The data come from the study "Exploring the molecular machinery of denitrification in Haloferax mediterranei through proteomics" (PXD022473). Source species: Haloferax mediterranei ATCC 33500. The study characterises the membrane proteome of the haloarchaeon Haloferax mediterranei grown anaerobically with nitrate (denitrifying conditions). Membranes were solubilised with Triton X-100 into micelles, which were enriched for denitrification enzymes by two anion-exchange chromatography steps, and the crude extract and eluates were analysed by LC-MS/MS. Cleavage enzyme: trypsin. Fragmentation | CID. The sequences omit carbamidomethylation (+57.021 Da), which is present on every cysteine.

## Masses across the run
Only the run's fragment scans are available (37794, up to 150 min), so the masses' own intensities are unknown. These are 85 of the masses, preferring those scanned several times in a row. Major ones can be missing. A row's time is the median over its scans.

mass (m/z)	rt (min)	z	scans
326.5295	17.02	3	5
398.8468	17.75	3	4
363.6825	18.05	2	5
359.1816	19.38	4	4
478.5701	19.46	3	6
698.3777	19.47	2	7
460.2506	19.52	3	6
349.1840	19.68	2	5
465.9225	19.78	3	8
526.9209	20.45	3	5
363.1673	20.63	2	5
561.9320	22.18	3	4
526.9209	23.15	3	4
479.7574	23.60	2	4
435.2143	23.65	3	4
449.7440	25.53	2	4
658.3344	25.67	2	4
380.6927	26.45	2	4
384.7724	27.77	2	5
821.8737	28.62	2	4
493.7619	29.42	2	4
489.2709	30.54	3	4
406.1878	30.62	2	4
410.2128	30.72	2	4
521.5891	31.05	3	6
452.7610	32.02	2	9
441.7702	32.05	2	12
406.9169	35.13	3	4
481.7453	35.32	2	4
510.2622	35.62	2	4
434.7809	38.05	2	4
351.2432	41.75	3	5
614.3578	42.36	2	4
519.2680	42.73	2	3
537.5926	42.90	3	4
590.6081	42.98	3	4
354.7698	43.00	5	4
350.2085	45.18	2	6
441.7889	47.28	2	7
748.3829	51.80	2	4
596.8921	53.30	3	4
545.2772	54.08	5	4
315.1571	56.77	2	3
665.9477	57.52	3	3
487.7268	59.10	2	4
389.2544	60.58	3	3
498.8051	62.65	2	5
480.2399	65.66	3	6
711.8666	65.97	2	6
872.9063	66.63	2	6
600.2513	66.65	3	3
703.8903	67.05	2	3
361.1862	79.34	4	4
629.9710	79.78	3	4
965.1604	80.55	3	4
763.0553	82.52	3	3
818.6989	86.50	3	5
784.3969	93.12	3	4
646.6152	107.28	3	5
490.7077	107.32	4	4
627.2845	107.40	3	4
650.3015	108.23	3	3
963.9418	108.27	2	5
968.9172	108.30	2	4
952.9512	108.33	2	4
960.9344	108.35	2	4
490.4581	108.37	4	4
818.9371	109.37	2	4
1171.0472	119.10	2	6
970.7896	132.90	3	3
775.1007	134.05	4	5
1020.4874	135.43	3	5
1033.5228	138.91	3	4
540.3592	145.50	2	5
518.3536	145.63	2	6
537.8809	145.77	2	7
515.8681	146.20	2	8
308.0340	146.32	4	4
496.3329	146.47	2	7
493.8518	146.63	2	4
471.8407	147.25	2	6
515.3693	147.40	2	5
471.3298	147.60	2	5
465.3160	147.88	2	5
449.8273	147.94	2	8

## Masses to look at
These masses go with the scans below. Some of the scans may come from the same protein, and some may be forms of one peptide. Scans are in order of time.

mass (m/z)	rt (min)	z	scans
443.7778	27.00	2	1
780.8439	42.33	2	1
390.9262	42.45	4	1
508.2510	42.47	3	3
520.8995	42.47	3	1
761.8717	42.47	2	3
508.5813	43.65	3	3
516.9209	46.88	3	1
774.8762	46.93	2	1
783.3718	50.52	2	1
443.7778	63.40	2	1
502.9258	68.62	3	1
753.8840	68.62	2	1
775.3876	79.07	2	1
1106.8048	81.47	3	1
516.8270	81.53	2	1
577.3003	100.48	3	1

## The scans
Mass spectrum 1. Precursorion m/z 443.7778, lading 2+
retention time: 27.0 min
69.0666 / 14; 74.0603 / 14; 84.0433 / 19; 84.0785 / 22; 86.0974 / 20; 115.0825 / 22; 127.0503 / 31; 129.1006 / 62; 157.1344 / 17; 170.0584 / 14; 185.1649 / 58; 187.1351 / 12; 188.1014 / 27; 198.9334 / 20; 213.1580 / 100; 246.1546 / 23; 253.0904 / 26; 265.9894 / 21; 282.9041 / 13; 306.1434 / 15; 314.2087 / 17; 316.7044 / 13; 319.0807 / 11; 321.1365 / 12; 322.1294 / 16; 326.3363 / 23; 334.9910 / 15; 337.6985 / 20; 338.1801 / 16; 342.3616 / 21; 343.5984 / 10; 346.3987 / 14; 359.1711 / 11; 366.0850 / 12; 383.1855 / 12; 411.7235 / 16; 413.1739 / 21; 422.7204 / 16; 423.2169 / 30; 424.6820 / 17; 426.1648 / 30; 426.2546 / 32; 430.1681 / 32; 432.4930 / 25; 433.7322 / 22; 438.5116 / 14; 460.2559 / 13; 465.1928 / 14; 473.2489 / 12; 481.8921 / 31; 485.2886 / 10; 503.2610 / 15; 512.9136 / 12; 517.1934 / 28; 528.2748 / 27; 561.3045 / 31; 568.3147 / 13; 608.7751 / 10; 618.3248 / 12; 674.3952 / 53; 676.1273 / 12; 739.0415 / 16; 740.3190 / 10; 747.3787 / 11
Candidate: IVITGGK(+43.01)R (35%)
Matched peaks:
69.0666 / 14 (?); 74.0603 / 14 (immonium T); 84.0433 / 19 (?); 84.0785 / 22 (?); 86.0974 / 20 (immonium L/I); 115.0825 / 22 (?); 127.0503 / 31 (?); 129.1006 / 62 (?); 157.1344 / 17 (?); 170.0584 / 14 (?); 185.1649 / 58 (a2); 187.1351 / 12 (?); 188.1014 / 27 (?); 198.9334 / 20 (?); 213.1580 / 100 (b2); 246.1546 / 23 (?); 253.0904 / 26 (?); 265.9894 / 21 (?); 282.9041 / 13 (?); 306.1434 / 15 (?); 314.2087 / 17 (?); 316.7044 / 13 (?); 319.0807 / 11 (?); 321.1365 / 12 (?); 322.1294 / 16 (?); 326.3363 / 23 (?); 334.9910 / 15 (?); 337.6985 / 20 (y6^2+); 338.1801 / 16 (?); 342.3616 / 21 (?); 343.5984 / 10 (?); 346.3987 / 14 (?); 359.1711 / 11 (?); 366.0850 / 12 (?); 383.1855 / 12 (?); 411.7235 / 16 (?); 413.1739 / 21 (?); 422.7204 / 16 (?); 423.2169 / 30 (?); 424.6820 / 17 (?); 426.1648 / 30 (?); 426.2546 / 32 (?); 430.1681 / 32 (?); 432.4930 / 25 (?); 433.7322 / 22 (?); 438.5116 / 14 (?); 460.2559 / 13 (y4); 465.1928 / 14 (?); 473.2489 / 12 (?); 481.8921 / 31 (?); 485.2886 / 10 (?); 503.2610 / 15 (?); 512.9136 / 12 (?); 517.1934 / 28 (?); 528.2748 / 27 (?); 561.3045 / 31 (y5); 568.3147 / 13 (?); 608.7751 / 10 (?); 618.3248 / 12 (?); 674.3952 / 53 (y6); 676.1273 / 12 (?); 739.0415 / 16 (?); 740.3190 / 10 (?); 747.3787 / 11 (?)

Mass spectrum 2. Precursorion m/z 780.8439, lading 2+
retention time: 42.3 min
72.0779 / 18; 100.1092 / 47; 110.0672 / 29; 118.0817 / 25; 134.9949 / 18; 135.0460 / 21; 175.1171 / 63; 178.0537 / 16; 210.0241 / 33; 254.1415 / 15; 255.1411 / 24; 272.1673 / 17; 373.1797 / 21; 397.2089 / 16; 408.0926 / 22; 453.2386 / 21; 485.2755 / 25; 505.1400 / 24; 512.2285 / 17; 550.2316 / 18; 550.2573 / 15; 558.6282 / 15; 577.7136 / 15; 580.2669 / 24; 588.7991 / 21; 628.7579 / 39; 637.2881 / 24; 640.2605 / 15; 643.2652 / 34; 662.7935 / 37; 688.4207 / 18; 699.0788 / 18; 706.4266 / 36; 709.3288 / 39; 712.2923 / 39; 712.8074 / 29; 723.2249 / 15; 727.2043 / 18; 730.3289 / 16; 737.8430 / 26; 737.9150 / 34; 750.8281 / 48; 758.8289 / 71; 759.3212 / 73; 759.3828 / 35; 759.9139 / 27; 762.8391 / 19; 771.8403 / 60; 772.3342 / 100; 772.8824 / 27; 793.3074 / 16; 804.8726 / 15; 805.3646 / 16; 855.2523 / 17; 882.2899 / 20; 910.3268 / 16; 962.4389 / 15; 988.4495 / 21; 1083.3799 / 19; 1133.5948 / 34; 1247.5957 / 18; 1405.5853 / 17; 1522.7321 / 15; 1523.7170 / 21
Candidate: TGENHYDVYVVAR with a calcium ion in place of two protons (+37.947 Da); the site is not settled (40%)
Matched peaks:
72.0779 / 18 (immonium V); 100.1092 / 47 (?); 110.0672 / 29 (?); 118.0817 / 25 (?); 134.9949 / 18 (?); 135.0460 / 21 (?); 175.1171 / 63 (y1); 178.0537 / 16 (?); 210.0241 / 33 (?); 254.1415 / 15 (?); 255.1411 / 24 (?); 272.1673 / 17 (?); 373.1797 / 21 (?); 397.2089 / 16 (?); 408.0926 / 22 (?); 453.2386 / 21 (?); 485.2755 / 25 (?); 505.1400 / 24 (?); 512.2285 / 17 (?); 550.2316 / 18 (?); 550.2573 / 15 (?); 558.6282 / 15 (?); 577.7136 / 15 (?); 580.2669 / 24 (y9^2+); 588.7991 / 21 (?); 628.7579 / 39 (?); 637.2881 / 24 (y10^2+); 640.2605 / 15 (?); 643.2652 / 34 (?); 662.7935 / 37 (?); 688.4207 / 18 (?); 699.0788 / 18 (?); 706.4266 / 36 (y6); 709.3288 / 39 (?); 712.2923 / 39 (?); 712.8074 / 29 (?); 723.2249 / 15 (?); 727.2043 / 18 (?); 730.3289 / 16 (y12^2+); 737.8430 / 26 (?); 737.9150 / 34 (?); 750.8281 / 48 (?); 758.8289 / 71 (?); 759.3212 / 73 (?); 759.3828 / 35 (?); 759.9139 / 27 (?); 762.8391 / 19 (?); 771.8403 / 60 (precursor-H2O^2+); 772.3342 / 100 (precursor-NH3^2+); 772.8824 / 27 (?); 793.3074 / 16 (?); 804.8726 / 15 (?); 805.3646 / 16 (?); 855.2523 / 17 (b7); 882.2899 / 20 (?); 910.3268 / 16 (?); 962.4389 / 15 (?); 988.4495 / 21 (?); 1083.3799 / 19 (?); 1133.5948 / 34 (?); 1247.5957 / 18 (?); 1405.5853 / 17 (?); 1522.7321 / 15 (?); 1523.7170 / 21 (?)

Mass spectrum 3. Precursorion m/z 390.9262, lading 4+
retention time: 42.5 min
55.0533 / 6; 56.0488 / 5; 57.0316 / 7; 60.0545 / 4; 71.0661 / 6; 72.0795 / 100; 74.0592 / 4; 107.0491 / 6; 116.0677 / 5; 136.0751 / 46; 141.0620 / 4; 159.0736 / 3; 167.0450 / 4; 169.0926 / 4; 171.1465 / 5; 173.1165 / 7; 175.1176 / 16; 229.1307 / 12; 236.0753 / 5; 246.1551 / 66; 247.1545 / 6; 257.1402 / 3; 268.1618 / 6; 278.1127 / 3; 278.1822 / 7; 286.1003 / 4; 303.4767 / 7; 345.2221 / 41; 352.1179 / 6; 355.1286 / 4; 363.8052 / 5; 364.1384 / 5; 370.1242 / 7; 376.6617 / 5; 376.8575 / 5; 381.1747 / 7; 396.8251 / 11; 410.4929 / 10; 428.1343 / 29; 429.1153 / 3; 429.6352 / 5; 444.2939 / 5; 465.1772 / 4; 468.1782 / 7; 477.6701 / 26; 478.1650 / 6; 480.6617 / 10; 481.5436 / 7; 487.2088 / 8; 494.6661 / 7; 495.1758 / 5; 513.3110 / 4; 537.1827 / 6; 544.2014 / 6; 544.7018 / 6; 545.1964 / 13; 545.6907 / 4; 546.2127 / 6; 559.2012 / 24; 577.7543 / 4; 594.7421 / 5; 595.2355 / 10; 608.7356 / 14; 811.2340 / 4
Candidate: TGENHYDVYVVAR, carrying a calcium ion in place of two protons (+37.947 Da) at an undetermined site (90%)
Matched peaks:
55.0533 / 6 (?); 56.0488 / 5 (?); 57.0316 / 7 (?); 60.0545 / 4 (?); 71.0661 / 6 (?); 72.0795 / 100 (immonium V); 74.0592 / 4 (a1); 107.0491 / 6 (?); 116.0677 / 5 (?); 136.0751 / 46 (immonium Y); 141.0620 / 4 (?); 159.0736 / 3 (b2); 167.0450 / 4 (?); 169.0926 / 4 (?); 171.1465 / 5 (?); 173.1165 / 7 (y3^2+); 175.1176 / 16 (y1); 229.1307 / 12 (y2-NH3); 236.0753 / 5 (?); 246.1551 / 66 (y2); 247.1545 / 6 (?); 257.1402 / 3 (?); 268.1618 / 6 (?); 278.1127 / 3 (?); 278.1822 / 7 (?); 286.1003 / 4 (?); 303.4767 / 7 (?); 345.2221 / 41 (y3); 352.1179 / 6 (?); 355.1286 / 4 (?); 363.8052 / 5 (?); 364.1384 / 5 (?); 370.1242 / 7 (?); 376.6617 / 5 (?); 376.8575 / 5 (?); 381.1747 / 7 (?); 396.8251 / 11 (?); 410.4929 / 10 (?); 428.1343 / 29 (b7^2+); 429.1153 / 3 (?); 429.6352 / 5 (?); 444.2939 / 5 (y4); 465.1772 / 4 (?); 468.1782 / 7 (?); 477.6701 / 26 (b8^2+); 478.1650 / 6 (?); 480.6617 / 10 (?); 481.5436 / 7 (?); 487.2088 / 8 (y12^3+); 494.6661 / 7 (?); 495.1758 / 5 (?); 513.3110 / 4 (?); 537.1827 / 6 (?); 544.2014 / 6 (?); 544.7018 / 6 (?); 545.1964 / 13 (?); 545.6907 / 4 (?); 546.2127 / 6 (?); 559.2012 / 24 (b9^2+); 577.7543 / 4 (?); 594.7421 / 5 (?); 595.2355 / 10 (?); 608.7356 / 14 (b10^2+); 811.2340 / 4 (?)

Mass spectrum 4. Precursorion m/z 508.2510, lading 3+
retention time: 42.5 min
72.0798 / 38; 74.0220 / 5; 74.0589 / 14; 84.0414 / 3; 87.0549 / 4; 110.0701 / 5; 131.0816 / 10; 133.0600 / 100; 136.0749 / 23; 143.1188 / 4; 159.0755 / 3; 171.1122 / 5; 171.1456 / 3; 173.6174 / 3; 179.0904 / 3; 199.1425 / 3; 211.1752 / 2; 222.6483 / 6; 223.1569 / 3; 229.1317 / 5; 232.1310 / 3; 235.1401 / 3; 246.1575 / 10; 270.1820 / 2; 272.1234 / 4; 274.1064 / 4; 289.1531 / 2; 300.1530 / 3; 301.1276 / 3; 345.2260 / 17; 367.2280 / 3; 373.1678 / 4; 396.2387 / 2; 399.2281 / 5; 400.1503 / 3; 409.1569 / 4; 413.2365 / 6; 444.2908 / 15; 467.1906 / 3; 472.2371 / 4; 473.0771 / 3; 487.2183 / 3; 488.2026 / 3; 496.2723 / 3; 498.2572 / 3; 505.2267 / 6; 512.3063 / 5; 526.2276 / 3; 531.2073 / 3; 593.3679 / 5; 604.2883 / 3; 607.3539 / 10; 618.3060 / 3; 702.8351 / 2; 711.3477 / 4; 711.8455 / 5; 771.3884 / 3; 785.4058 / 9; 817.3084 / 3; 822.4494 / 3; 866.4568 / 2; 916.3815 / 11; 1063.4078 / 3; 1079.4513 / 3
Relative to scan 3, the neutral mass is about 37.94 Da lighter. The peaks in common include scan 3's b2, y2, y3 and y4. Shifted by that mass, divided by the ion's charge: that scan's b7^2+ to 409.1569.
Candidate: TGENHYDVYVVAR (99%)
Matched peaks:
72.0798 / 38 (immonium V); 74.0220 / 5 (?); 74.0589 / 14 (a1); 84.0414 / 3 (?); 87.0549 / 4 (immonium N); 110.0701 / 5 (immonium H); 131.0816 / 10 (a2); 133.0600 / 100 (?); 136.0749 / 23 (immonium Y); 143.1188 / 4 (?); 159.0755 / 3 (b2); 171.1122 / 5 (?); 171.1456 / 3 (?); 173.6174 / 3 (?); 179.0904 / 3 (?); 199.1425 / 3 (int(VV)); 211.1752 / 2 (?); 222.6483 / 6 (y4^2+); 223.1569 / 3 (?); 229.1317 / 5 (y2-NH3); 232.1310 / 3 (?); 235.1401 / 3 (?); 246.1575 / 10 (y2); 270.1820 / 2 (int(VVA)); 272.1234 / 4 (?); 274.1064 / 4 (?); 289.1531 / 2 (?); 300.1530 / 3 (?); 301.1276 / 3 (int(HY)); 345.2260 / 17 (y3); 367.2280 / 3 (?); 373.1678 / 4 (?); 396.2387 / 2 (?); 399.2281 / 5 (?); 400.1503 / 3 (b7-H2O^2+); 409.1569 / 4 (b7^2+); 413.2365 / 6 (?); 444.2908 / 15 (y4); 467.1906 / 3 (?); 472.2371 / 4 (?); 473.0771 / 3 (?); 487.2183 / 3 (?); 488.2026 / 3 (?); 496.2723 / 3 (?); 498.2572 / 3 (?); 505.2267 / 6 (?); 512.3063 / 5 (?); 526.2276 / 3 (?); 531.2073 / 3 (?); 593.3679 / 5 (?); 604.2883 / 3 (?); 607.3539 / 10 (y5); 618.3060 / 3 (y10^2+); 702.8351 / 2 (y12-NH3^2+); 711.3477 / 4 (y12^2+); 711.8455 / 5 (y12^2+ isotope); 771.3884 / 3 (?); 785.4058 / 9 (?); 817.3084 / 3 (b7); 822.4494 / 3 (?); 866.4568 / 2 (?); 916.3815 / 11 (b8); 1063.4078 / 3 (?); 1079.4513 / 3 (b9)
Likely also present: VAEIVTDGVN (2+), giving 133.0600 -> y1 | 171.1122 -> b2 | 300.1530 -> b3 | 413.2365 -> b4 | 505.2267 -> y5 | 512.3063 -> b5 | 604.2883 -> y6 | 785.4058 -> b8

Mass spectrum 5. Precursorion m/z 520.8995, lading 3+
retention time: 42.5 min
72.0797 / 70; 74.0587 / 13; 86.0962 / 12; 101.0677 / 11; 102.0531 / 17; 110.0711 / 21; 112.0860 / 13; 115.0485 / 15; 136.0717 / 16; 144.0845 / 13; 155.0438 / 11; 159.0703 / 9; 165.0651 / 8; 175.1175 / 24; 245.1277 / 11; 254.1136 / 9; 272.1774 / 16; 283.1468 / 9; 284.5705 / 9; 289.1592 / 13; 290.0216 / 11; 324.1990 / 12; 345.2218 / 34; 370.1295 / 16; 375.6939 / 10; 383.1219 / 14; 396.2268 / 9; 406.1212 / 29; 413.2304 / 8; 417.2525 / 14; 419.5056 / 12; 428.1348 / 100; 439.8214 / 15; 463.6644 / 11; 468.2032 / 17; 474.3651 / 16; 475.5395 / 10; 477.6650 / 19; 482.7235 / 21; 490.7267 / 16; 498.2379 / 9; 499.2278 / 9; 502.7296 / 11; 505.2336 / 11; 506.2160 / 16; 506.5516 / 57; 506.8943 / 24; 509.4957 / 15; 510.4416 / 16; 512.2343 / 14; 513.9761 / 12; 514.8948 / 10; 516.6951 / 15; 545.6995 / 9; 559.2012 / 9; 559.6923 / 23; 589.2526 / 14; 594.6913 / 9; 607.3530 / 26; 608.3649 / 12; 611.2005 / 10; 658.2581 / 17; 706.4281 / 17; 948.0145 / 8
The same neutral mass as scan 3, in a different charge state and at about the same time. Shared peaks include scan 3's b7^2+, b8^2+, b9^2+, y1 and y3.
Candidate: TGENHYDVYVVAR with a calcium ion in place of two protons (+37.947 Da) (unlocalised) (90%)
Matched peaks:
72.0797 / 70 (immonium V); 74.0587 / 13 (a1); 86.0962 / 12 (?); 101.0677 / 11 (?); 102.0531 / 17 (immonium E); 110.0711 / 21 (immonium H); 112.0860 / 13 (immonium R-NH3); 115.0485 / 15 (?); 136.0717 / 16 (?); 144.0845 / 13 (?); 155.0438 / 11 (?); 159.0703 / 9 (?); 165.0651 / 8 (?); 175.1175 / 24 (y1); 245.1277 / 11 (?); 254.1136 / 9 (?); 272.1774 / 16 (?); 283.1468 / 9 (?); 284.5705 / 9 (?); 289.1592 / 13 (?); 290.0216 / 11 (?); 324.1990 / 12 (?); 345.2218 / 34 (y3); 370.1295 / 16 (?); 375.6939 / 10 (?); 383.1219 / 14 (?); 396.2268 / 9 (?); 406.1212 / 29 (?); 413.2304 / 8 (?); 417.2525 / 14 (?); 419.5056 / 12 (?); 428.1348 / 100 (b7^2+); 439.8214 / 15 (?); 463.6644 / 11 (?); 468.2032 / 17 (y11^3+); 474.3651 / 16 (?); 475.5395 / 10 (?); 477.6650 / 19 (b8^2+); 482.7235 / 21 (?); 490.7267 / 16 (?); 498.2379 / 9 (?); 499.2278 / 9 (?); 502.7296 / 11 (y8-H2O^2+); 505.2336 / 11 (?); 506.2160 / 16 (?); 506.5516 / 57 (?); 506.8943 / 24 (?); 509.4957 / 15 (?); 510.4416 / 16 (?); 512.2343 / 14 (?); 513.9761 / 12 (?); 514.8948 / 10 (precursor-H2O^3+); 516.6951 / 15 (?); 545.6995 / 9 (?); 559.2012 / 9 (b9^2+); 559.6923 / 23 (?); 589.2526 / 14 (?); 594.6913 / 9 (?); 607.3530 / 26 (y5); 608.3649 / 12 (?); 611.2005 / 10 (?); 658.2581 / 17 (b11^2+); 706.4281 / 17 (y6); 948.0145 / 8 (?)

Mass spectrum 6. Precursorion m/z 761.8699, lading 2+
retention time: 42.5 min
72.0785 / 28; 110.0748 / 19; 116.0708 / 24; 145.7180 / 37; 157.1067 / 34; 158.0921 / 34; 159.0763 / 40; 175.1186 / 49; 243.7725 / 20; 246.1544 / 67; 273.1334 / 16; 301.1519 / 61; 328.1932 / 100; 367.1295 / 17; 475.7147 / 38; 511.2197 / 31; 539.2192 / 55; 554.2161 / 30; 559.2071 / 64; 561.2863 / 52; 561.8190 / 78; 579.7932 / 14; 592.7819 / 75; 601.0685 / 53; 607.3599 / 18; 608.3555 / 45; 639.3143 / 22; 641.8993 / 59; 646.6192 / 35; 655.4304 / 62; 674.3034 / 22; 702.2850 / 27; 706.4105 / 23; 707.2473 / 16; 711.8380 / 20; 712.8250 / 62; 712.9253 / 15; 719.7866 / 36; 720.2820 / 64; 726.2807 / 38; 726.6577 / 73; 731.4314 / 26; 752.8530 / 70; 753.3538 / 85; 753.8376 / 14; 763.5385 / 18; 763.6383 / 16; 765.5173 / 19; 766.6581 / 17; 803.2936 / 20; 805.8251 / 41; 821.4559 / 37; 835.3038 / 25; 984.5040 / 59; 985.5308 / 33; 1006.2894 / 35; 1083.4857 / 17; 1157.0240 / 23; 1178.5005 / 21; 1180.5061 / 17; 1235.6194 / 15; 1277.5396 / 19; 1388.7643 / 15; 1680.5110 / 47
Same neutral mass as scan 4, in a different charge state and at about the same time. Shared peaks include scan 4's b2, y2 and y5.
Candidate: TGENHYDVYVVAR (99%)
Matched peaks:
72.0785 / 28 (immonium V); 110.0748 / 19 (?); 116.0708 / 24 (?); 145.7180 / 37 (?); 157.1067 / 34 (y1-H2O); 158.0921 / 34 (y1-NH3); 159.0763 / 40 (b2); 175.1186 / 49 (y1); 243.7725 / 20 (?); 246.1544 / 67 (y2); 273.1334 / 16 (?); 301.1519 / 61 (?); 328.1932 / 100 (y3-NH3); 367.1295 / 17 (?); 475.7147 / 38 (?); 511.2197 / 31 (?); 539.2192 / 55 (b5); 554.2161 / 30 (?); 559.2071 / 64 (?); 561.2863 / 52 (y9^2+); 561.8190 / 78 (?); 579.7932 / 14 (?); 592.7819 / 75 (?); 601.0685 / 53 (?); 607.3599 / 18 (y5); 608.3555 / 45 (?); 639.3143 / 22 (?); 641.8993 / 59 (?); 646.6192 / 35 (?); 655.4304 / 62 (?); 674.3034 / 22 (?); 702.2850 / 27 (b6); 706.4105 / 23 (y6); 707.2473 / 16 (?); 711.8380 / 20 (?); 712.8250 / 62 (?); 712.9253 / 15 (?); 719.7866 / 36 (?); 720.2820 / 64 (?); 726.2807 / 38 (?); 726.6577 / 73 (?); 731.4314 / 26 (?); 752.8530 / 70 (precursor-H2O^2+); 753.3538 / 85 (precursor-NH3^2+); 753.8376 / 14 (?); 763.5385 / 18 (?); 763.6383 / 16 (?); 765.5173 / 19 (?); 766.6581 / 17 (?); 803.2936 / 20 (?); 805.8251 / 41 (?); 821.4559 / 37 (y7); 835.3038 / 25 (?); 984.5040 / 59 (y8); 985.5308 / 33 (?); 1006.2894 / 35 (?); 1083.4857 / 17 (?); 1157.0240 / 23 (?); 1178.5005 / 21 (b10); 1180.5061 / 17 (?); 1235.6194 / 15 (y10); 1277.5396 / 19 (?); 1388.7643 / 15 (?); 1680.5110 / 47 (?)

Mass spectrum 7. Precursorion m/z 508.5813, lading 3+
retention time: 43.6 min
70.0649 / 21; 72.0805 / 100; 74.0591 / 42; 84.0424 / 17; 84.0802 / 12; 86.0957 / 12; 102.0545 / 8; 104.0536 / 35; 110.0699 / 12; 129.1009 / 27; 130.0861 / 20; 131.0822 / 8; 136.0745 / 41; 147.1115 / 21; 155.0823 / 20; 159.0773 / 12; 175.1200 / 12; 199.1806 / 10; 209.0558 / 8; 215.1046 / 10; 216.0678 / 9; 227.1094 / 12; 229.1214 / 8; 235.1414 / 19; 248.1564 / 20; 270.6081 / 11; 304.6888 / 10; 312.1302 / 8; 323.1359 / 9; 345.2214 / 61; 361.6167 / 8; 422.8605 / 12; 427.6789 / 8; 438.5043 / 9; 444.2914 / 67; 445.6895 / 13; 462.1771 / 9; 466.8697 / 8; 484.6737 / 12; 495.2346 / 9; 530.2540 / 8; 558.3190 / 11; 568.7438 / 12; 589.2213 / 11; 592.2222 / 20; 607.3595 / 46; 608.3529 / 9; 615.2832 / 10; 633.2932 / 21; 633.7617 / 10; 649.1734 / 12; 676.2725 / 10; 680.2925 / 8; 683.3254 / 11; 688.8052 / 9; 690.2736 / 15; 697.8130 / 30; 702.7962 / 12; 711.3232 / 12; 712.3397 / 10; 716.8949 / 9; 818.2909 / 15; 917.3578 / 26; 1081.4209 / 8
Against scan 4, this peptide measures about 0.99 Da heavier. Shared peaks include that scan's b2, y3, y4 and y5. Moved by the same mass: scan 4's b7 to 818.2909, b8 to 917.3578.
Candidate: TGEN(+0.98)HYDVYVVAR (85%)
Matched peaks:
70.0649 / 21 (?); 72.0805 / 100 (immonium V); 74.0591 / 42 (a1); 84.0424 / 17 (?); 84.0802 / 12 (?); 86.0957 / 12 (?); 102.0545 / 8 (immonium E); 104.0536 / 35 (?); 110.0699 / 12 (immonium H); 129.1009 / 27 (?); 130.0861 / 20 (?); 131.0822 / 8 (a2); 136.0745 / 41 (immonium Y); 147.1115 / 21 (?); 155.0823 / 20 (?); 159.0773 / 12 (b2); 175.1200 / 12 (y1); 199.1806 / 10 (?); 209.0558 / 8 (?); 215.1046 / 10 (int(DV)); 216.0678 / 9 (?); 227.1094 / 12 (?); 229.1214 / 8 (?); 235.1414 / 19 (?); 248.1564 / 20 (?); 270.6081 / 11 (b5^2+); 304.6888 / 10 (?); 312.1302 / 8 (?); 323.1359 / 9 (?); 345.2214 / 61 (y3); 361.6167 / 8 (?); 422.8605 / 12 (?); 427.6789 / 8 (?); 438.5043 / 9 (?); 444.2914 / 67 (y4); 445.6895 / 13 (?); 462.1771 / 9 (?); 466.8697 / 8 (?); 484.6737 / 12 (?); 495.2346 / 9 (?); 530.2540 / 8 (?); 558.3190 / 11 (?); 568.7438 / 12 (?); 589.2213 / 11 (?); 592.2222 / 20 (?); 607.3595 / 46 (y5); 608.3529 / 9 (?); 615.2832 / 10 (?); 633.2932 / 21 (?); 633.7617 / 10 (?); 649.1734 / 12 (?); 676.2725 / 10 (?); 680.2925 / 8 (?); 683.3254 / 11 (y11^2+); 688.8052 / 9 (?); 690.2736 / 15 (?); 697.8130 / 30 (?); 702.7962 / 12 (?); 711.3232 / 12 (?); 712.3397 / 10 (?); 716.8949 / 9 (?); 818.2909 / 15 (b7); 917.3578 / 26 (b8); 1081.4209 / 8 (?)

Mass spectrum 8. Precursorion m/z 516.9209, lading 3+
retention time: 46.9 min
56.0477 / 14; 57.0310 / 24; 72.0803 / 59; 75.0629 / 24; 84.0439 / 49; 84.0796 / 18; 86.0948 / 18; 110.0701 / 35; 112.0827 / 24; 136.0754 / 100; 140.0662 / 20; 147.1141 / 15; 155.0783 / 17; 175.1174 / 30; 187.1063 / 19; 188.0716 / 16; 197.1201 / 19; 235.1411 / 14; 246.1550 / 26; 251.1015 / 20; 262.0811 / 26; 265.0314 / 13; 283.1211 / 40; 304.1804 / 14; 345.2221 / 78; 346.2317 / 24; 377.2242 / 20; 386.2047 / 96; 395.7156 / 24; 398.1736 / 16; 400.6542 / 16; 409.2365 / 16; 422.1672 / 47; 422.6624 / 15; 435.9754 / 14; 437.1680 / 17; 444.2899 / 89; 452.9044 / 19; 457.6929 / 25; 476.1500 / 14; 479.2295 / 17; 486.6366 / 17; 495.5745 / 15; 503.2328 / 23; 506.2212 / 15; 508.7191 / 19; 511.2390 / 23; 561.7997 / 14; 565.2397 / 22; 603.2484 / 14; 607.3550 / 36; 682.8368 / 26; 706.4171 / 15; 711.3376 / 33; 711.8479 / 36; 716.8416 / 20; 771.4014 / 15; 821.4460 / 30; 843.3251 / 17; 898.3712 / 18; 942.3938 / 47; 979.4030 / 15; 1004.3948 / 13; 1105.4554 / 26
Compared with scan 4, this peptide measures about 26.01 Da heavier. Shared peaks include scan 4's y2, y3, y4, y5 and y12^2+. Shifted by that mass, divided by the ion's charge: scan 4's b7 to 843.3251, b7^2+ to 422.1672, b8 to 942.3938, b9 to 1105.4554.
Candidate: (+26.02)-TGENHYDVYVVAR (75%)
Matched peaks:
56.0477 / 14 (?); 57.0310 / 24 (?); 72.0803 / 59 (immonium V); 75.0629 / 24 (?); 84.0439 / 49 (immonium E-H2O); 84.0796 / 18 (?); 86.0948 / 18 (?); 110.0701 / 35 (immonium H); 112.0827 / 24 (?); 136.0754 / 100 (immonium Y); 140.0662 / 20 (?); 147.1141 / 15 (?); 155.0783 / 17 (?); 175.1174 / 30 (y1); 187.1063 / 19 (?); 188.0716 / 16 (?); 197.1201 / 19 (?); 235.1411 / 14 (?); 246.1550 / 26 (y2); 251.1015 / 20 (?); 262.0811 / 26 (?); 265.0314 / 13 (?); 283.1211 / 40 (b5^2+); 304.1804 / 14 (y5^2+); 345.2221 / 78 (y3); 346.2317 / 24 (?); 377.2242 / 20 (?); 386.2047 / 96 (?); 395.7156 / 24 (?); 398.1736 / 16 (?); 400.6542 / 16 (?); 409.2365 / 16 (?); 422.1672 / 47 (b7^2+); 422.6624 / 15 (?); 435.9754 / 14 (?); 437.1680 / 17 (?); 444.2899 / 89 (y4); 452.9044 / 19 (?); 457.6929 / 25 (?); 476.1500 / 14 (?); 479.2295 / 17 (?); 486.6366 / 17 (?); 495.5745 / 15 (?); 503.2328 / 23 (?); 506.2212 / 15 (?); 508.7191 / 19 (?); 511.2390 / 23 (precursor-NH3^3+); 561.7997 / 14 (?); 565.2397 / 22 (b5); 603.2484 / 14 (?); 607.3550 / 36 (y5); 682.8368 / 26 (y11^2+); 706.4171 / 15 (y6); 711.3376 / 33 (y12^2+); 711.8479 / 36 (?); 716.8416 / 20 (?); 771.4014 / 15 (?); 821.4460 / 30 (y7); 843.3251 / 17 (b7); 898.3712 / 18 (?); 942.3938 / 47 (b8); 979.4030 / 15 (?); 1004.3948 / 13 (?); 1105.4554 / 26 (b9)

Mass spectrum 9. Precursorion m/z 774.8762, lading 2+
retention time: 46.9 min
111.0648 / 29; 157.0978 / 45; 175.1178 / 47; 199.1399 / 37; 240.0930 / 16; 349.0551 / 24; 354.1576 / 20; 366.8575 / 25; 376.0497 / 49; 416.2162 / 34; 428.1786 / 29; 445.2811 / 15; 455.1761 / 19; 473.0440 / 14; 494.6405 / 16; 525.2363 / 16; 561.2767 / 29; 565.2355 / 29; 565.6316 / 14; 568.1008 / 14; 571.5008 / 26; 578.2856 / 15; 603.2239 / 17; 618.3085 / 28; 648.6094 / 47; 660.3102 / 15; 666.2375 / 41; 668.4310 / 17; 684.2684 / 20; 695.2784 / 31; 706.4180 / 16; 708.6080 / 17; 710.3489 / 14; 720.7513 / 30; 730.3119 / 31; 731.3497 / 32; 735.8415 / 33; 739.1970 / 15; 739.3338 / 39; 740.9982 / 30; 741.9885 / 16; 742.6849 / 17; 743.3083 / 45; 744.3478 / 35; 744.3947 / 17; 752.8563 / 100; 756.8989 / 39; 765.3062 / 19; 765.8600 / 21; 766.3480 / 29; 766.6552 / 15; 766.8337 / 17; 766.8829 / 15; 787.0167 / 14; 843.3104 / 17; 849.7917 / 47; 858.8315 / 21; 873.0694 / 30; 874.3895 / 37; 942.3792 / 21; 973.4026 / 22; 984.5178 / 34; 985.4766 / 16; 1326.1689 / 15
Relative to scan 4, this peptide measures about 26.01 Da heavier. Recurring here: that scan's y10^2+. Shifted by that mass: scan 4's b7 to 843.3104, b8 to 942.3792.
Candidate: (+26.02)-TGENHYDVYVVAR (75%)
Matched peaks:
111.0648 / 29 (?); 157.0978 / 45 (a2); 175.1178 / 47 (y1); 199.1399 / 37 (?); 240.0930 / 16 (?); 349.0551 / 24 (?); 354.1576 / 20 (?); 366.8575 / 25 (?); 376.0497 / 49 (?); 416.2162 / 34 (?); 428.1786 / 29 (b4); 445.2811 / 15 (?); 455.1761 / 19 (?); 473.0440 / 14 (?); 494.6405 / 16 (?); 525.2363 / 16 (?); 561.2767 / 29 (y9^2+); 565.2355 / 29 (b5); 565.6316 / 14 (?); 568.1008 / 14 (?); 571.5008 / 26 (?); 578.2856 / 15 (?); 603.2239 / 17 (?); 618.3085 / 28 (y10^2+); 648.6094 / 47 (?); 660.3102 / 15 (?); 666.2375 / 41 (?); 668.4310 / 17 (?); 684.2684 / 20 (?); 695.2784 / 31 (?); 706.4180 / 16 (y6); 708.6080 / 17 (?); 710.3489 / 14 (?); 720.7513 / 30 (?); 730.3119 / 31 (?); 731.3497 / 32 (?); 735.8415 / 33 (?); 739.1970 / 15 (?); 739.3338 / 39 (?); 740.9982 / 30 (?); 741.9885 / 16 (?); 742.6849 / 17 (?); 743.3083 / 45 (?); 744.3478 / 35 (?); 744.3947 / 17 (?); 752.8563 / 100 (?); 756.8989 / 39 (?); 765.3062 / 19 (?); 765.8600 / 21 (precursor-H2O^2+); 766.3480 / 29 (precursor-NH3^2+); 766.6552 / 15 (?); 766.8337 / 17 (?); 766.8829 / 15 (?); 787.0167 / 14 (?); 843.3104 / 17 (b7); 849.7917 / 47 (?); 858.8315 / 21 (?); 873.0694 / 30 (?); 874.3895 / 37 (?); 942.3792 / 21 (b8); 973.4026 / 22 (?); 984.5178 / 34 (y8); 985.4766 / 16 (?); 1326.1689 / 15 (?)

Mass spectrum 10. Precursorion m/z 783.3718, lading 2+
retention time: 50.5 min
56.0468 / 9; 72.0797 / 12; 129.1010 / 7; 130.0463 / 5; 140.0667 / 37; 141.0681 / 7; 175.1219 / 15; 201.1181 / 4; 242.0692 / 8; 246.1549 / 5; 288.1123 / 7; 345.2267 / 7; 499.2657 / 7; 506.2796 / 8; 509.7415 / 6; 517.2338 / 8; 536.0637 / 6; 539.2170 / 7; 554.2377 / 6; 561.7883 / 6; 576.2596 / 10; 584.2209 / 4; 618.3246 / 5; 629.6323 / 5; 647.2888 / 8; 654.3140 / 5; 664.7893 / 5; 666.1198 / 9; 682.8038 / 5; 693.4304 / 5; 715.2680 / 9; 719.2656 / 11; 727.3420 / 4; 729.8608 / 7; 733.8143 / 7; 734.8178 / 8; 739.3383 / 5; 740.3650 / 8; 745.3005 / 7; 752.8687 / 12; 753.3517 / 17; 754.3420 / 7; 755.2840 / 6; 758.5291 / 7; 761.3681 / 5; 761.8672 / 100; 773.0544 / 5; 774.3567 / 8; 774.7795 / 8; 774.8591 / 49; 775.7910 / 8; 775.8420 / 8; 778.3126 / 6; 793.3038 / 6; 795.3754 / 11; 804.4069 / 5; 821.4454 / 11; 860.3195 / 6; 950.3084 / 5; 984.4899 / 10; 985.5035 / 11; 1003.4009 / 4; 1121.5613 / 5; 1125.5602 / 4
Candidate: (+43.01)-TGENHYDVYVVAR (45%)
Matched peaks:
56.0468 / 9 (?); 72.0797 / 12 (immonium V); 129.1010 / 7 (?); 130.0463 / 5 (?); 140.0667 / 37 (?); 141.0681 / 7 (?); 175.1219 / 15 (y1); 201.1181 / 4 (?); 242.0692 / 8 (?); 246.1549 / 5 (y2); 288.1123 / 7 (?); 345.2267 / 7 (y3); 499.2657 / 7 (?); 506.2796 / 8 (?); 509.7415 / 6 (?); 517.2338 / 8 (?); 536.0637 / 6 (?); 539.2170 / 7 (?); 554.2377 / 6 (?); 561.7883 / 6 (?); 576.2596 / 10 (?); 584.2209 / 4 (?); 618.3246 / 5 (?); 629.6323 / 5 (?); 647.2888 / 8 (?); 654.3140 / 5 (?); 664.7893 / 5 (?); 666.1198 / 9 (?); 682.8038 / 5 (?); 693.4304 / 5 (?); 715.2680 / 9 (?); 719.2656 / 11 (?); 727.3420 / 4 (?); 729.8608 / 7 (?); 733.8143 / 7 (?); 734.8178 / 8 (?); 739.3383 / 5 (?); 740.3650 / 8 (?); 745.3005 / 7 (b6); 752.8687 / 12 (?); 753.3517 / 17 (?); 754.3420 / 7 (?); 755.2840 / 6 (?); 758.5291 / 7 (?); 761.3681 / 5 (?); 761.8672 / 100 (?); 773.0544 / 5 (?); 774.3567 / 8 (precursor-H2O^2+); 774.7795 / 8 (?); 774.8591 / 49 (precursor-NH3^2+); 775.7910 / 8 (?); 775.8420 / 8 (?); 778.3126 / 6 (?); 793.3038 / 6 (?); 795.3754 / 11 (?); 804.4069 / 5 (?); 821.4454 / 11 (y7); 860.3195 / 6 (b7); 950.3084 / 5 (?); 984.4899 / 10 (?); 985.5035 / 11 (?); 1003.4009 / 4 (?); 1121.5613 / 5 (y9); 1125.5602 / 4 (?)

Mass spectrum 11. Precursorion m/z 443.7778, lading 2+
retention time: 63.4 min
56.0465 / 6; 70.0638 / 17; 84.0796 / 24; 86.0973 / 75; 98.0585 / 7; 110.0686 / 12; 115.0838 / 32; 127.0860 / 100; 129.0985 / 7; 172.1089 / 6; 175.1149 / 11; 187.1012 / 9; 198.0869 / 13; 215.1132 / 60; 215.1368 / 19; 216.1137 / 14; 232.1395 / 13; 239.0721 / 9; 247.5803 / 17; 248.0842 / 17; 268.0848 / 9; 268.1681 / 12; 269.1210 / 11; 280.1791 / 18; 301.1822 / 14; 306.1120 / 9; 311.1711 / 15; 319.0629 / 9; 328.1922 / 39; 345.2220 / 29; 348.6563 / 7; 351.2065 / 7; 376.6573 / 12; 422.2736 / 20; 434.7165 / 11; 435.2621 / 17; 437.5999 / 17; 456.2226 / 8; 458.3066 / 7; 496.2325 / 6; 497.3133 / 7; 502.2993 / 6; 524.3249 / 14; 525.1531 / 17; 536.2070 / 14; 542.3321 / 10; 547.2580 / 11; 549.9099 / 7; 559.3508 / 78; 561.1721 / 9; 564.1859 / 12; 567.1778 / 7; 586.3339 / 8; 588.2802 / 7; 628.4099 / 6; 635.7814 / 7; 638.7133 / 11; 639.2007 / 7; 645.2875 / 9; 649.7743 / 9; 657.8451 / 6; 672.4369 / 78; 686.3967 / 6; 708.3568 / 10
Candidate: DVLLTLGR (30%)
Matched peaks:
56.0465 / 6 (?); 70.0638 / 17 (?); 84.0796 / 24 (?); 86.0973 / 75 (immonium L/I); 98.0585 / 7 (?); 110.0686 / 12 (?); 115.0838 / 32 (?); 127.0860 / 100 (?); 129.0985 / 7 (?); 172.1089 / 6 (?); 175.1149 / 11 (y1); 187.1012 / 9 (?); 198.0869 / 13 (?); 215.1132 / 60 (y2-NH3); 215.1368 / 19 (?); 216.1137 / 14 (?); 232.1395 / 13 (y2); 239.0721 / 9 (?); 247.5803 / 17 (?); 248.0842 / 17 (?); 268.0848 / 9 (?); 268.1681 / 12 (?); 269.1210 / 11 (?); 280.1791 / 18 (y5^2+); 301.1822 / 14 (?); 306.1120 / 9 (?); 311.1711 / 15 (?); 319.0629 / 9 (?); 328.1922 / 39 (y3-NH3); 345.2220 / 29 (y3); 348.6563 / 7 (?); 351.2065 / 7 (?); 376.6573 / 12 (?); 422.2736 / 20 (?); 434.7165 / 11 (?); 435.2621 / 17 (precursor-NH3^2+); 437.5999 / 17 (?); 456.2226 / 8 (?); 458.3066 / 7 (?); 496.2325 / 6 (?); 497.3133 / 7 (?); 502.2993 / 6 (?); 524.3249 / 14 (?); 525.1531 / 17 (?); 536.2070 / 14 (?); 542.3321 / 10 (y5-NH3); 547.2580 / 11 (?); 549.9099 / 7 (?); 559.3508 / 78 (y5); 561.1721 / 9 (?); 564.1859 / 12 (?); 567.1778 / 7 (?); 586.3339 / 8 (?); 588.2802 / 7 (?); 628.4099 / 6 (?); 635.7814 / 7 (?); 638.7133 / 11 (?); 639.2007 / 7 (?); 645.2875 / 9 (?); 649.7743 / 9 (?); 657.8451 / 6 (?); 672.4369 / 78 (y6); 686.3967 / 6 (?); 708.3568 / 10 (?)

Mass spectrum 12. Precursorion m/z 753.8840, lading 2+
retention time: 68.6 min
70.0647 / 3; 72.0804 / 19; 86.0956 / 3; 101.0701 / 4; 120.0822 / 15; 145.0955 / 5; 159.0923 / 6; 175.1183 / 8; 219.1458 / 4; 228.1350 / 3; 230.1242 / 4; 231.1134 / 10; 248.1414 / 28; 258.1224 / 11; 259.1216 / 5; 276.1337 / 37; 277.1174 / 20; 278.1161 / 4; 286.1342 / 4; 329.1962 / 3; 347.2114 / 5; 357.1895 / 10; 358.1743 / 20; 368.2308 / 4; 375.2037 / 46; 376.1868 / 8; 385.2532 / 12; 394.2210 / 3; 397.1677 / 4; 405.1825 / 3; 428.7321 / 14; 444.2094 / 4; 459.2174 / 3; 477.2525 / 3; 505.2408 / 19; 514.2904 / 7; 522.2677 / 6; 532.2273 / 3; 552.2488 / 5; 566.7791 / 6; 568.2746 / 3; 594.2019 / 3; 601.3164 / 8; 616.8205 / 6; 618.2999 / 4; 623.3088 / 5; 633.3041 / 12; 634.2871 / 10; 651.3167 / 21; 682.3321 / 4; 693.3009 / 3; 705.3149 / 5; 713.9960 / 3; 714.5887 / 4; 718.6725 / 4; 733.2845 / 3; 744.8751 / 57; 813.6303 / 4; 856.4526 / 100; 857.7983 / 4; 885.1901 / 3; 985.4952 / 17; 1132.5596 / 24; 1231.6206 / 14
Candidate: QFVFEPGTSEPLR (99%)
Matched peaks:
70.0647 / 3 (immonium P); 72.0804 / 19 (immonium V); 86.0956 / 3 (immonium L/I); 101.0701 / 4 (a1); 120.0822 / 15 (immonium F); 145.0955 / 5 (?); 159.0923 / 6 (?); 175.1183 / 8 (y1); 219.1458 / 4 (?); 228.1350 / 3 (?); 230.1242 / 4 (?); 231.1134 / 10 (?); 248.1414 / 28 (a2); 258.1224 / 11 (b2-H2O); 259.1216 / 5 (?); 276.1337 / 37 (b2); 277.1174 / 20 (int(FE)); 278.1161 / 4 (?); 286.1342 / 4 (?); 329.1962 / 3 (?); 347.2114 / 5 (a3); 357.1895 / 10 (b3-H2O); 358.1743 / 20 (b3-NH3); 368.2308 / 4 (y3-NH3); 375.2037 / 46 (b3); 376.1868 / 8 (int(VFE)); 385.2532 / 12 (y3); 394.2210 / 3 (?); 397.1677 / 4 (?); 405.1825 / 3 (?); 428.7321 / 14 (y8^2+); 444.2094 / 4 (?); 459.2174 / 3 (?); 477.2525 / 3 (?); 505.2408 / 19 (b4-NH3); 514.2904 / 7 (y4); 522.2677 / 6 (b4); 532.2273 / 3 (?); 552.2488 / 5 (?); 566.7791 / 6 (y10^2+); 568.2746 / 3 (?); 594.2019 / 3 (?); 601.3164 / 8 (?); 616.8205 / 6 (?); 618.2999 / 4 (?); 623.3088 / 5 (?); 633.3041 / 12 (b5-H2O); 634.2871 / 10 (b5-NH3); 651.3167 / 21 (b5); 682.3321 / 4 (?); 693.3009 / 3 (?); 705.3149 / 5 (?); 713.9960 / 3 (?); 714.5887 / 4 (?); 718.6725 / 4 (?); 733.2845 / 3 (?); 744.8751 / 57 (precursor-H2O^2+); 813.6303 / 4 (?); 856.4526 / 100 (y8); 857.7983 / 4 (?); 885.1901 / 3 (?); 985.4952 / 17 (y9); 1132.5596 / 24 (y10); 1231.6206 / 14 (y11)

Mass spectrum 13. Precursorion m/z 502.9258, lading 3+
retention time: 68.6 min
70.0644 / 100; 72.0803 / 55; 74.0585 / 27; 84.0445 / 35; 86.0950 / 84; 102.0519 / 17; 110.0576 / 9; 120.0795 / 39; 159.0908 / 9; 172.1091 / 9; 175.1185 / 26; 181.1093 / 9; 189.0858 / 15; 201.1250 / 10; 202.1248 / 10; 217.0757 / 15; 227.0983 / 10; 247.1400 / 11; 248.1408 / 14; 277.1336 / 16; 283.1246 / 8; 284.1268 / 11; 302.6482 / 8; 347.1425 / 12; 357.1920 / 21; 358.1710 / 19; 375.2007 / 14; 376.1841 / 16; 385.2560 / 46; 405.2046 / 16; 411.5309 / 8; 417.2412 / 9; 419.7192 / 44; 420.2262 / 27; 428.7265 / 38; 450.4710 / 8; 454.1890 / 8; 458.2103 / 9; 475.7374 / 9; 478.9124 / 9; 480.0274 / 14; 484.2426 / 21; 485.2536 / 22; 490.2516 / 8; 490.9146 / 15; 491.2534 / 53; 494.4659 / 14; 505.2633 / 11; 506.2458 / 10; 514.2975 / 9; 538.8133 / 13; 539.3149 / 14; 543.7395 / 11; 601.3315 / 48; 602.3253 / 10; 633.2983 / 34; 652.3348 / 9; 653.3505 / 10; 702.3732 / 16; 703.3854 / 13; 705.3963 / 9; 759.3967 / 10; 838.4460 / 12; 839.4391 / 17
The same neutral mass as scan 12, in a different charge state and at about the same time. Shared peaks include that scan's b3, y1, y3, y4 and y8^2+.
Candidate: QFVFEPGTSEPLR (99%)
Matched peaks:
70.0644 / 100 (immonium P); 72.0803 / 55 (immonium V); 74.0585 / 27 (immonium T); 84.0445 / 35 (immonium E-H2O); 86.0950 / 84 (immonium L/I); 102.0519 / 17 (?); 110.0576 / 9 (?); 120.0795 / 39 (immonium F); 159.0908 / 9 (?); 172.1091 / 9 (?); 175.1185 / 26 (y1); 181.1093 / 9 (?); 189.0858 / 15 (int(TS)); 201.1250 / 10 (?); 202.1248 / 10 (?); 217.0757 / 15 (?); 227.0983 / 10 (?); 247.1400 / 11 (?); 248.1408 / 14 (a2); 277.1336 / 16 (?); 283.1246 / 8 (?); 284.1268 / 11 (?); 302.6482 / 8 (?); 347.1425 / 12 (?); 357.1920 / 21 (b3-H2O); 358.1710 / 19 (b3-NH3); 375.2007 / 14 (b3); 376.1841 / 16 (int(VFE)); 385.2560 / 46 (y3); 405.2046 / 16 (?); 411.5309 / 8 (?); 417.2412 / 9 (?); 419.7192 / 44 (y8-H2O^2+); 420.2262 / 27 (?); 428.7265 / 38 (y8^2+); 450.4710 / 8 (?); 454.1890 / 8 (?); 458.2103 / 9 (?); 475.7374 / 9 (?); 478.9124 / 9 (?); 480.0274 / 14 (?); 484.2426 / 21 (y9-H2O^2+); 485.2536 / 22 (?); 490.2516 / 8 (?); 490.9146 / 15 (?); 491.2534 / 53 (?); 494.4659 / 14 (?); 505.2633 / 11 (?); 506.2458 / 10 (?); 514.2975 / 9 (y4); 538.8133 / 13 (?); 539.3149 / 14 (?); 543.7395 / 11 (?); 601.3315 / 48 (y5); 602.3253 / 10 (?); 633.2983 / 34 (b5-H2O); 652.3348 / 9 (?); 653.3505 / 10 (?); 702.3732 / 16 (y6); 703.3854 / 13 (?); 705.3963 / 9 (?); 759.3967 / 10 (y7); 838.4460 / 12 (y8-H2O); 839.4391 / 17 (y8-NH3)

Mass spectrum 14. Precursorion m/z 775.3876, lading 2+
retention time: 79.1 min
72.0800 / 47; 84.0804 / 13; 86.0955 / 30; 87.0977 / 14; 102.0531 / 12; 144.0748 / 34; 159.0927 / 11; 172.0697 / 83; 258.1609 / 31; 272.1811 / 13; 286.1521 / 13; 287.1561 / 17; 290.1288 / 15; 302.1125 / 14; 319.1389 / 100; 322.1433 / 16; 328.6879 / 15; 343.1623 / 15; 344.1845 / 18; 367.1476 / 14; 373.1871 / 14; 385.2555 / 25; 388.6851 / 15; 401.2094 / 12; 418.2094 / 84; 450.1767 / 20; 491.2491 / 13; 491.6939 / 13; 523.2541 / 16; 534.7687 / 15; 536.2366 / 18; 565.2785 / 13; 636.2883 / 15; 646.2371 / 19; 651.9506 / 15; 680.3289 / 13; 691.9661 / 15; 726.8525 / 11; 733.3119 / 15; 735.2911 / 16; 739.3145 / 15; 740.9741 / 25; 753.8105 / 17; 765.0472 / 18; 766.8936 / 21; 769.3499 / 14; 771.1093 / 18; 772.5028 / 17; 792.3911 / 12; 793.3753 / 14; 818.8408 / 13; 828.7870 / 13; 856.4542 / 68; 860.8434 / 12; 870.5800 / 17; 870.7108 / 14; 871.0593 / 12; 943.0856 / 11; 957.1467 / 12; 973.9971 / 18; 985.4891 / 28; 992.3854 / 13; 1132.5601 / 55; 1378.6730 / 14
Compared with scan 12, the neutral mass is about 43.01 Da heavier. The peaks in common include that scan's y3, y8, y9 and y10. Moved by the same mass: that scan's b2 to 319.1389, b3 to 418.2094, b4 to 565.2785.
Candidate: (+43.01)-QFVFEPGTSEPLR (90%)
Matched peaks:
72.0800 / 47 (immonium V); 84.0804 / 13 (?); 86.0955 / 30 (immonium L/I); 87.0977 / 14 (?); 102.0531 / 12 (?); 144.0748 / 34 (a1); 159.0927 / 11 (?); 172.0697 / 83 (b1); 258.1609 / 31 (?); 272.1811 / 13 (?); 286.1521 / 13 (?); 287.1561 / 17 (?); 290.1288 / 15 (?); 302.1125 / 14 (b2-NH3); 319.1389 / 100 (b2); 322.1433 / 16 (?); 328.6879 / 15 (?); 343.1623 / 15 (int(PGTS)); 344.1845 / 18 (?); 367.1476 / 14 (?); 373.1871 / 14 (?); 385.2555 / 25 (y3); 388.6851 / 15 (?); 401.2094 / 12 (?); 418.2094 / 84 (b3); 450.1767 / 20 (?); 491.2491 / 13 (?); 491.6939 / 13 (?); 523.2541 / 16 (int(FVFE)); 534.7687 / 15 (?); 536.2366 / 18 (?); 565.2785 / 13 (b4); 636.2883 / 15 (?); 646.2371 / 19 (?); 651.9506 / 15 (?); 680.3289 / 13 (?); 691.9661 / 15 (?); 726.8525 / 11 (?); 733.3119 / 15 (?); 735.2911 / 16 (?); 739.3145 / 15 (?); 740.9741 / 25 (?); 753.8105 / 17 (?); 765.0472 / 18 (?); 766.8936 / 21 (?); 769.3499 / 14 (?); 771.1093 / 18 (?); 772.5028 / 17 (?); 792.3911 / 12 (?); 793.3753 / 14 (?); 818.8408 / 13 (?); 828.7870 / 13 (?); 856.4542 / 68 (y8); 860.8434 / 12 (?); 870.5800 / 17 (?); 870.7108 / 14 (?); 871.0593 / 12 (?); 943.0856 / 11 (?); 957.1467 / 12 (?); 973.9971 / 18 (?); 985.4891 / 28 (y9); 992.3854 / 13 (?); 1132.5601 / 55 (y10); 1378.6730 / 14 (y12)

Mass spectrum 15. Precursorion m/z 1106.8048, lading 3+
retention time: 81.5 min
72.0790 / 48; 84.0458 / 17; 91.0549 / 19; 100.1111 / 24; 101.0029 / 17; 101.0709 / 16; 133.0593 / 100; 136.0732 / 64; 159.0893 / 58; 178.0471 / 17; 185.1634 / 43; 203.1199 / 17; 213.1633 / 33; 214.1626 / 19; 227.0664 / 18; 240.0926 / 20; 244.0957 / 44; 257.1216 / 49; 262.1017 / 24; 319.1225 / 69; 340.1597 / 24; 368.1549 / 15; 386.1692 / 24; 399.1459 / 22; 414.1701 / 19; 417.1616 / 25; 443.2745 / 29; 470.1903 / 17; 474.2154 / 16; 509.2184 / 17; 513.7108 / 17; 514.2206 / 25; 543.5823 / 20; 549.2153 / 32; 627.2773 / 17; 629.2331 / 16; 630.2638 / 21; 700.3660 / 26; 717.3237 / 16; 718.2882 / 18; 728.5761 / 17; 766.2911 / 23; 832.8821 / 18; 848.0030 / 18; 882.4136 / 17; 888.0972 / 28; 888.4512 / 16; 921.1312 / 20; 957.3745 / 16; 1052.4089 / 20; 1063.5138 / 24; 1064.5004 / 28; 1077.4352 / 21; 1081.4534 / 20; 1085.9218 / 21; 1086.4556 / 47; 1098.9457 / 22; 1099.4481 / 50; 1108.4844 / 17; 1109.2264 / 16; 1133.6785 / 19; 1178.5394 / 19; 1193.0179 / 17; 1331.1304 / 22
Candidate: IVVMEQSEFDSWYEQQEQQEQQTEGEN (90%)
Matched peaks:
72.0790 / 48 (immonium V); 84.0458 / 17 (immonium E-H2O); 91.0549 / 19 (?); 100.1111 / 24 (?); 101.0029 / 17 (?); 101.0709 / 16 (immonium Q); 133.0593 / 100 (y1); 136.0732 / 64 (immonium Y); 159.0893 / 58 (immonium W); 178.0471 / 17 (?); 185.1634 / 43 (a2); 203.1199 / 17 (?); 213.1633 / 33 (b2); 214.1626 / 19 (?); 227.0664 / 18 (?); 240.0926 / 20 (?); 244.0957 / 44 (y2-H2O); 257.1216 / 49 (?); 262.1017 / 24 (y2); 319.1225 / 69 (y3); 340.1597 / 24 (?); 368.1549 / 15 (int(EQQ-H2O)); 386.1692 / 24 (int(EQQ)); 399.1459 / 22 (?); 414.1701 / 19 (?); 417.1616 / 25 (int(TEGE)); 443.2745 / 29 (b4); 470.1903 / 17 (?); 474.2154 / 16 (?); 509.2184 / 17 (?); 513.7108 / 17 (?); 514.2206 / 25 (?); 543.5823 / 20 (?); 549.2153 / 32 (y5); 627.2773 / 17 (?); 629.2331 / 16 (?); 630.2638 / 21 (?); 700.3660 / 26 (b6); 717.3237 / 16 (?); 718.2882 / 18 (?); 728.5761 / 17 (?); 766.2911 / 23 (?); 832.8821 / 18 (?); 848.0030 / 18 (?); 882.4136 / 17 (?); 888.0972 / 28 (?); 888.4512 / 16 (?); 921.1312 / 20 (?); 957.3745 / 16 (?); 1052.4089 / 20 (?); 1063.5138 / 24 (b9); 1064.5004 / 28 (?); 1077.4352 / 21 (?); 1081.4534 / 20 (?); 1085.9218 / 21 (?); 1086.4556 / 47 (?); 1098.9457 / 22 (?); 1099.4481 / 50 (?); 1108.4844 / 17 (?); 1109.2264 / 16 (?); 1133.6785 / 19 (?); 1178.5394 / 19 (b10); 1193.0179 / 17 (?); 1331.1304 / 22 (?)

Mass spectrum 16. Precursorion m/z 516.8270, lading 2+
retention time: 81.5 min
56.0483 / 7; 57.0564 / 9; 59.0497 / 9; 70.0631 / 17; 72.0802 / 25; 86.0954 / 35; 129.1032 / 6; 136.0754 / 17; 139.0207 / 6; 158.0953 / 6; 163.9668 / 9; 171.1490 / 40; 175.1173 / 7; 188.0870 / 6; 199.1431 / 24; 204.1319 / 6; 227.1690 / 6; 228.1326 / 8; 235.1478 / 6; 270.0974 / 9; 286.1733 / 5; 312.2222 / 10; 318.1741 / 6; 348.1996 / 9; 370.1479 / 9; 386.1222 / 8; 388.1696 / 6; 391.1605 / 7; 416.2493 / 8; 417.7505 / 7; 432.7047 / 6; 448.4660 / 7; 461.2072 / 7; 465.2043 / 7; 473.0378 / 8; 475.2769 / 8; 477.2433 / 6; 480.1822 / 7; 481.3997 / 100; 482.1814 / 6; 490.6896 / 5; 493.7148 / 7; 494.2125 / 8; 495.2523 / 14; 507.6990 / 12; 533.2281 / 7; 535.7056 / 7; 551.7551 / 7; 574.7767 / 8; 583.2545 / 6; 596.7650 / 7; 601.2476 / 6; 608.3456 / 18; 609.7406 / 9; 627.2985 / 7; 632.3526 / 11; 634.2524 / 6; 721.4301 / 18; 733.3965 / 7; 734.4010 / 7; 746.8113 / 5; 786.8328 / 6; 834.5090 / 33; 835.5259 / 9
Candidate: VVILLFGSGK (99%)
Matched peaks:
56.0483 / 7 (?); 57.0564 / 9 (?); 59.0497 / 9 (?); 70.0631 / 17 (?); 72.0802 / 25 (immonium V); 86.0954 / 35 (immonium L/I); 129.1032 / 6 (?); 136.0754 / 17 (?); 139.0207 / 6 (?); 158.0953 / 6 (?); 163.9668 / 9 (?); 171.1490 / 40 (a2); 175.1173 / 7 (?); 188.0870 / 6 (?); 199.1431 / 24 (b2); 204.1319 / 6 (y2); 227.1690 / 6 (?); 228.1326 / 8 (?); 235.1478 / 6 (?); 270.0974 / 9 (?); 286.1733 / 5 (?); 312.2222 / 10 (b3); 318.1741 / 6 (?); 348.1996 / 9 (?); 370.1479 / 9 (?); 386.1222 / 8 (?); 388.1696 / 6 (?); 391.1605 / 7 (?); 416.2493 / 8 (?); 417.7505 / 7 (y8^2+); 432.7047 / 6 (?); 448.4660 / 7 (?); 461.2072 / 7 (?); 465.2043 / 7 (?); 473.0378 / 8 (?); 475.2769 / 8 (?); 477.2433 / 6 (y5-H2O); 480.1822 / 7 (?); 481.3997 / 100 (?); 482.1814 / 6 (?); 490.6896 / 5 (?); 493.7148 / 7 (?); 494.2125 / 8 (?); 495.2523 / 14 (y5); 507.6990 / 12 (?); 533.2281 / 7 (?); 535.7056 / 7 (?); 551.7551 / 7 (?); 574.7767 / 8 (?); 583.2545 / 6 (?); 596.7650 / 7 (?); 601.2476 / 6 (?); 608.3456 / 18 (y6); 609.7406 / 9 (?); 627.2985 / 7 (?); 632.3526 / 11 (?); 634.2524 / 6 (?); 721.4301 / 18 (y7); 733.3965 / 7 (?); 734.4010 / 7 (?); 746.8113 / 5 (?); 786.8328 / 6 (?); 834.5090 / 33 (y8); 835.5259 / 9 (?)

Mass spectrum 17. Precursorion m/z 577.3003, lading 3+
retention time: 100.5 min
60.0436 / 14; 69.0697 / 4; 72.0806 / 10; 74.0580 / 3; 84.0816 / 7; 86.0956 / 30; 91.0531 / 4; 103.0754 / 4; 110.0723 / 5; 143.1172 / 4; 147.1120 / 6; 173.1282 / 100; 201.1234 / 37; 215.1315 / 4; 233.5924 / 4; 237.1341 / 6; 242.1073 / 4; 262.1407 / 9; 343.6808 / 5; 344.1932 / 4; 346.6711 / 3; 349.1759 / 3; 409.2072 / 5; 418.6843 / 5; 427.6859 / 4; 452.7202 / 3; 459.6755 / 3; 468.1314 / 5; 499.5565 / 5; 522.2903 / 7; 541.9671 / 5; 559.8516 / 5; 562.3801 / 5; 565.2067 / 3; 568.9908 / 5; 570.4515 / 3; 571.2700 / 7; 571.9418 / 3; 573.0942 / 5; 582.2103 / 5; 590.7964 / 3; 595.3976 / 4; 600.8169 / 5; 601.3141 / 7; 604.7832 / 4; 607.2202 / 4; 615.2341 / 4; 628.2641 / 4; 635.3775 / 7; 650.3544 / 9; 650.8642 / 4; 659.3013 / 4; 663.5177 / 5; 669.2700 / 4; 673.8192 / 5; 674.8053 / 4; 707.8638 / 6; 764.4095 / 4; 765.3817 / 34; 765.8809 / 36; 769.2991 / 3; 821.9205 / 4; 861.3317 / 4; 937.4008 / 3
Candidate: SIDDVHDALEIIFDK (90%)
Matched peaks:
60.0436 / 14 (a1); 69.0697 / 4 (?); 72.0806 / 10 (immonium V); 74.0580 / 3 (?); 84.0816 / 7 (immonium K-NH3); 86.0956 / 30 (immonium L/I); 91.0531 / 4 (?); 103.0754 / 4 (?); 110.0723 / 5 (immonium H); 143.1172 / 4 (?); 147.1120 / 6 (y1); 173.1282 / 100 (a2); 201.1234 / 37 (b2); 215.1315 / 4 (?); 233.5924 / 4 (?); 237.1341 / 6 (int(VH)); 242.1073 / 4 (?); 262.1407 / 9 (y2); 343.6808 / 5 (?); 344.1932 / 4 (?); 346.6711 / 3 (?); 349.1759 / 3 (?); 409.2072 / 5 (y3); 418.6843 / 5 (?); 427.6859 / 4 (?); 452.7202 / 3 (?); 459.6755 / 3 (?); 468.1314 / 5 (?); 499.5565 / 5 (?); 522.2903 / 7 (y4); 541.9671 / 5 (?); 559.8516 / 5 (?); 562.3801 / 5 (?); 565.2067 / 3 (?); 568.9908 / 5 (?); 570.4515 / 3 (?); 571.2700 / 7 (?); 571.9418 / 3 (?); 573.0942 / 5 (?); 582.2103 / 5 (?); 590.7964 / 3 (?); 595.3976 / 4 (?); 600.8169 / 5 (y10^2+); 601.3141 / 7 (y10^2+ isotope); 604.7832 / 4 (b11^2+); 607.2202 / 4 (?); 615.2341 / 4 (?); 628.2641 / 4 (?); 635.3775 / 7 (y5); 650.3544 / 9 (y11^2+); 650.8642 / 4 (?); 659.3013 / 4 (?); 663.5177 / 5 (?); 669.2700 / 4 (?); 673.8192 / 5 (?); 674.8053 / 4 (?); 707.8638 / 6 (y12^2+); 764.4095 / 4 (y6); 765.3817 / 34 (y13^2+); 765.8809 / 36 (y13^2+ isotope); 769.2991 / 3 (?); 821.9205 / 4 (y14^2+); 861.3317 / 4 (?); 937.4008 / 3 (?)

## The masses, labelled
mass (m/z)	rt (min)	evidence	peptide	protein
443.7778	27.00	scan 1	IVITGGK(+43.01)R (only a guess)	tbp2, if the peptide is right
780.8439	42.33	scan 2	TGENHYDVYVVAR with a calcium ion in place of two protons (+37.947 Da) (unlocalised) (only a guess)	cbaB, if the peptide is right
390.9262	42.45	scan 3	TGENHYDVYVVAR with a calcium ion in place of two protons (+37.947 Da) (unlocalised)	cbaB
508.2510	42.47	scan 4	TGENHYDVYVVAR	cbaB
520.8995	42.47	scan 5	TGENHYDVYVVAR + a calcium ion in place of two protons (+37.947 Da) (site open)	cbaB
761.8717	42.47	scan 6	TGENHYDVYVVAR	cbaB
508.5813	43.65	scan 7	TGEN(+0.98)HYDVYVVAR	cbaB
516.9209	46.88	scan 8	(+26.02)-TGENHYDVYVVAR (uncertain)	cbaB, if the peptide is right
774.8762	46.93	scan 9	(+26.02)-TGENHYDVYVVAR (uncertain)	cbaB, if the peptide is right
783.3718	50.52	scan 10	(+43.01)-TGENHYDVYVVAR (only a guess)	cbaB, if the peptide is right
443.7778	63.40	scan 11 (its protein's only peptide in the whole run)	DVLLTLGR (only a guess)	boa, if the peptide is right (rests on one peptide)
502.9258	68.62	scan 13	QFVFEPGTSEPLR	cbaB
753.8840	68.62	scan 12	QFVFEPGTSEPLR	cbaB
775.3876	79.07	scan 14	(+43.01)-QFVFEPGTSEPLR	cbaB
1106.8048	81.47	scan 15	IVVMEQSEFDSWYEQQEQQEQQTEGEN	cbaB
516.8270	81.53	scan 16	VVILLFGSGK	tbp2
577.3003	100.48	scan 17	SIDDVHDALEIIFDK	tbp2

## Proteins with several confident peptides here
- Scans 3, 4, 5, 6, 7, 12, 13, 14 and 15: 3 peptides of Cytochrome C oxidase subunit II (cbaB, I3R352). These scans cover residues 63-88 and 156-182 of its 182 residues. Scans 2, 8, 9 and 10 may belong here too.
- Scans 16 and 17: 2 peptides of TATA-box-binding protein (tbp2, I3R5L2). These scans cover residues 71-85 and 147-156 of its 186 residues. Scan 1 may belong here too.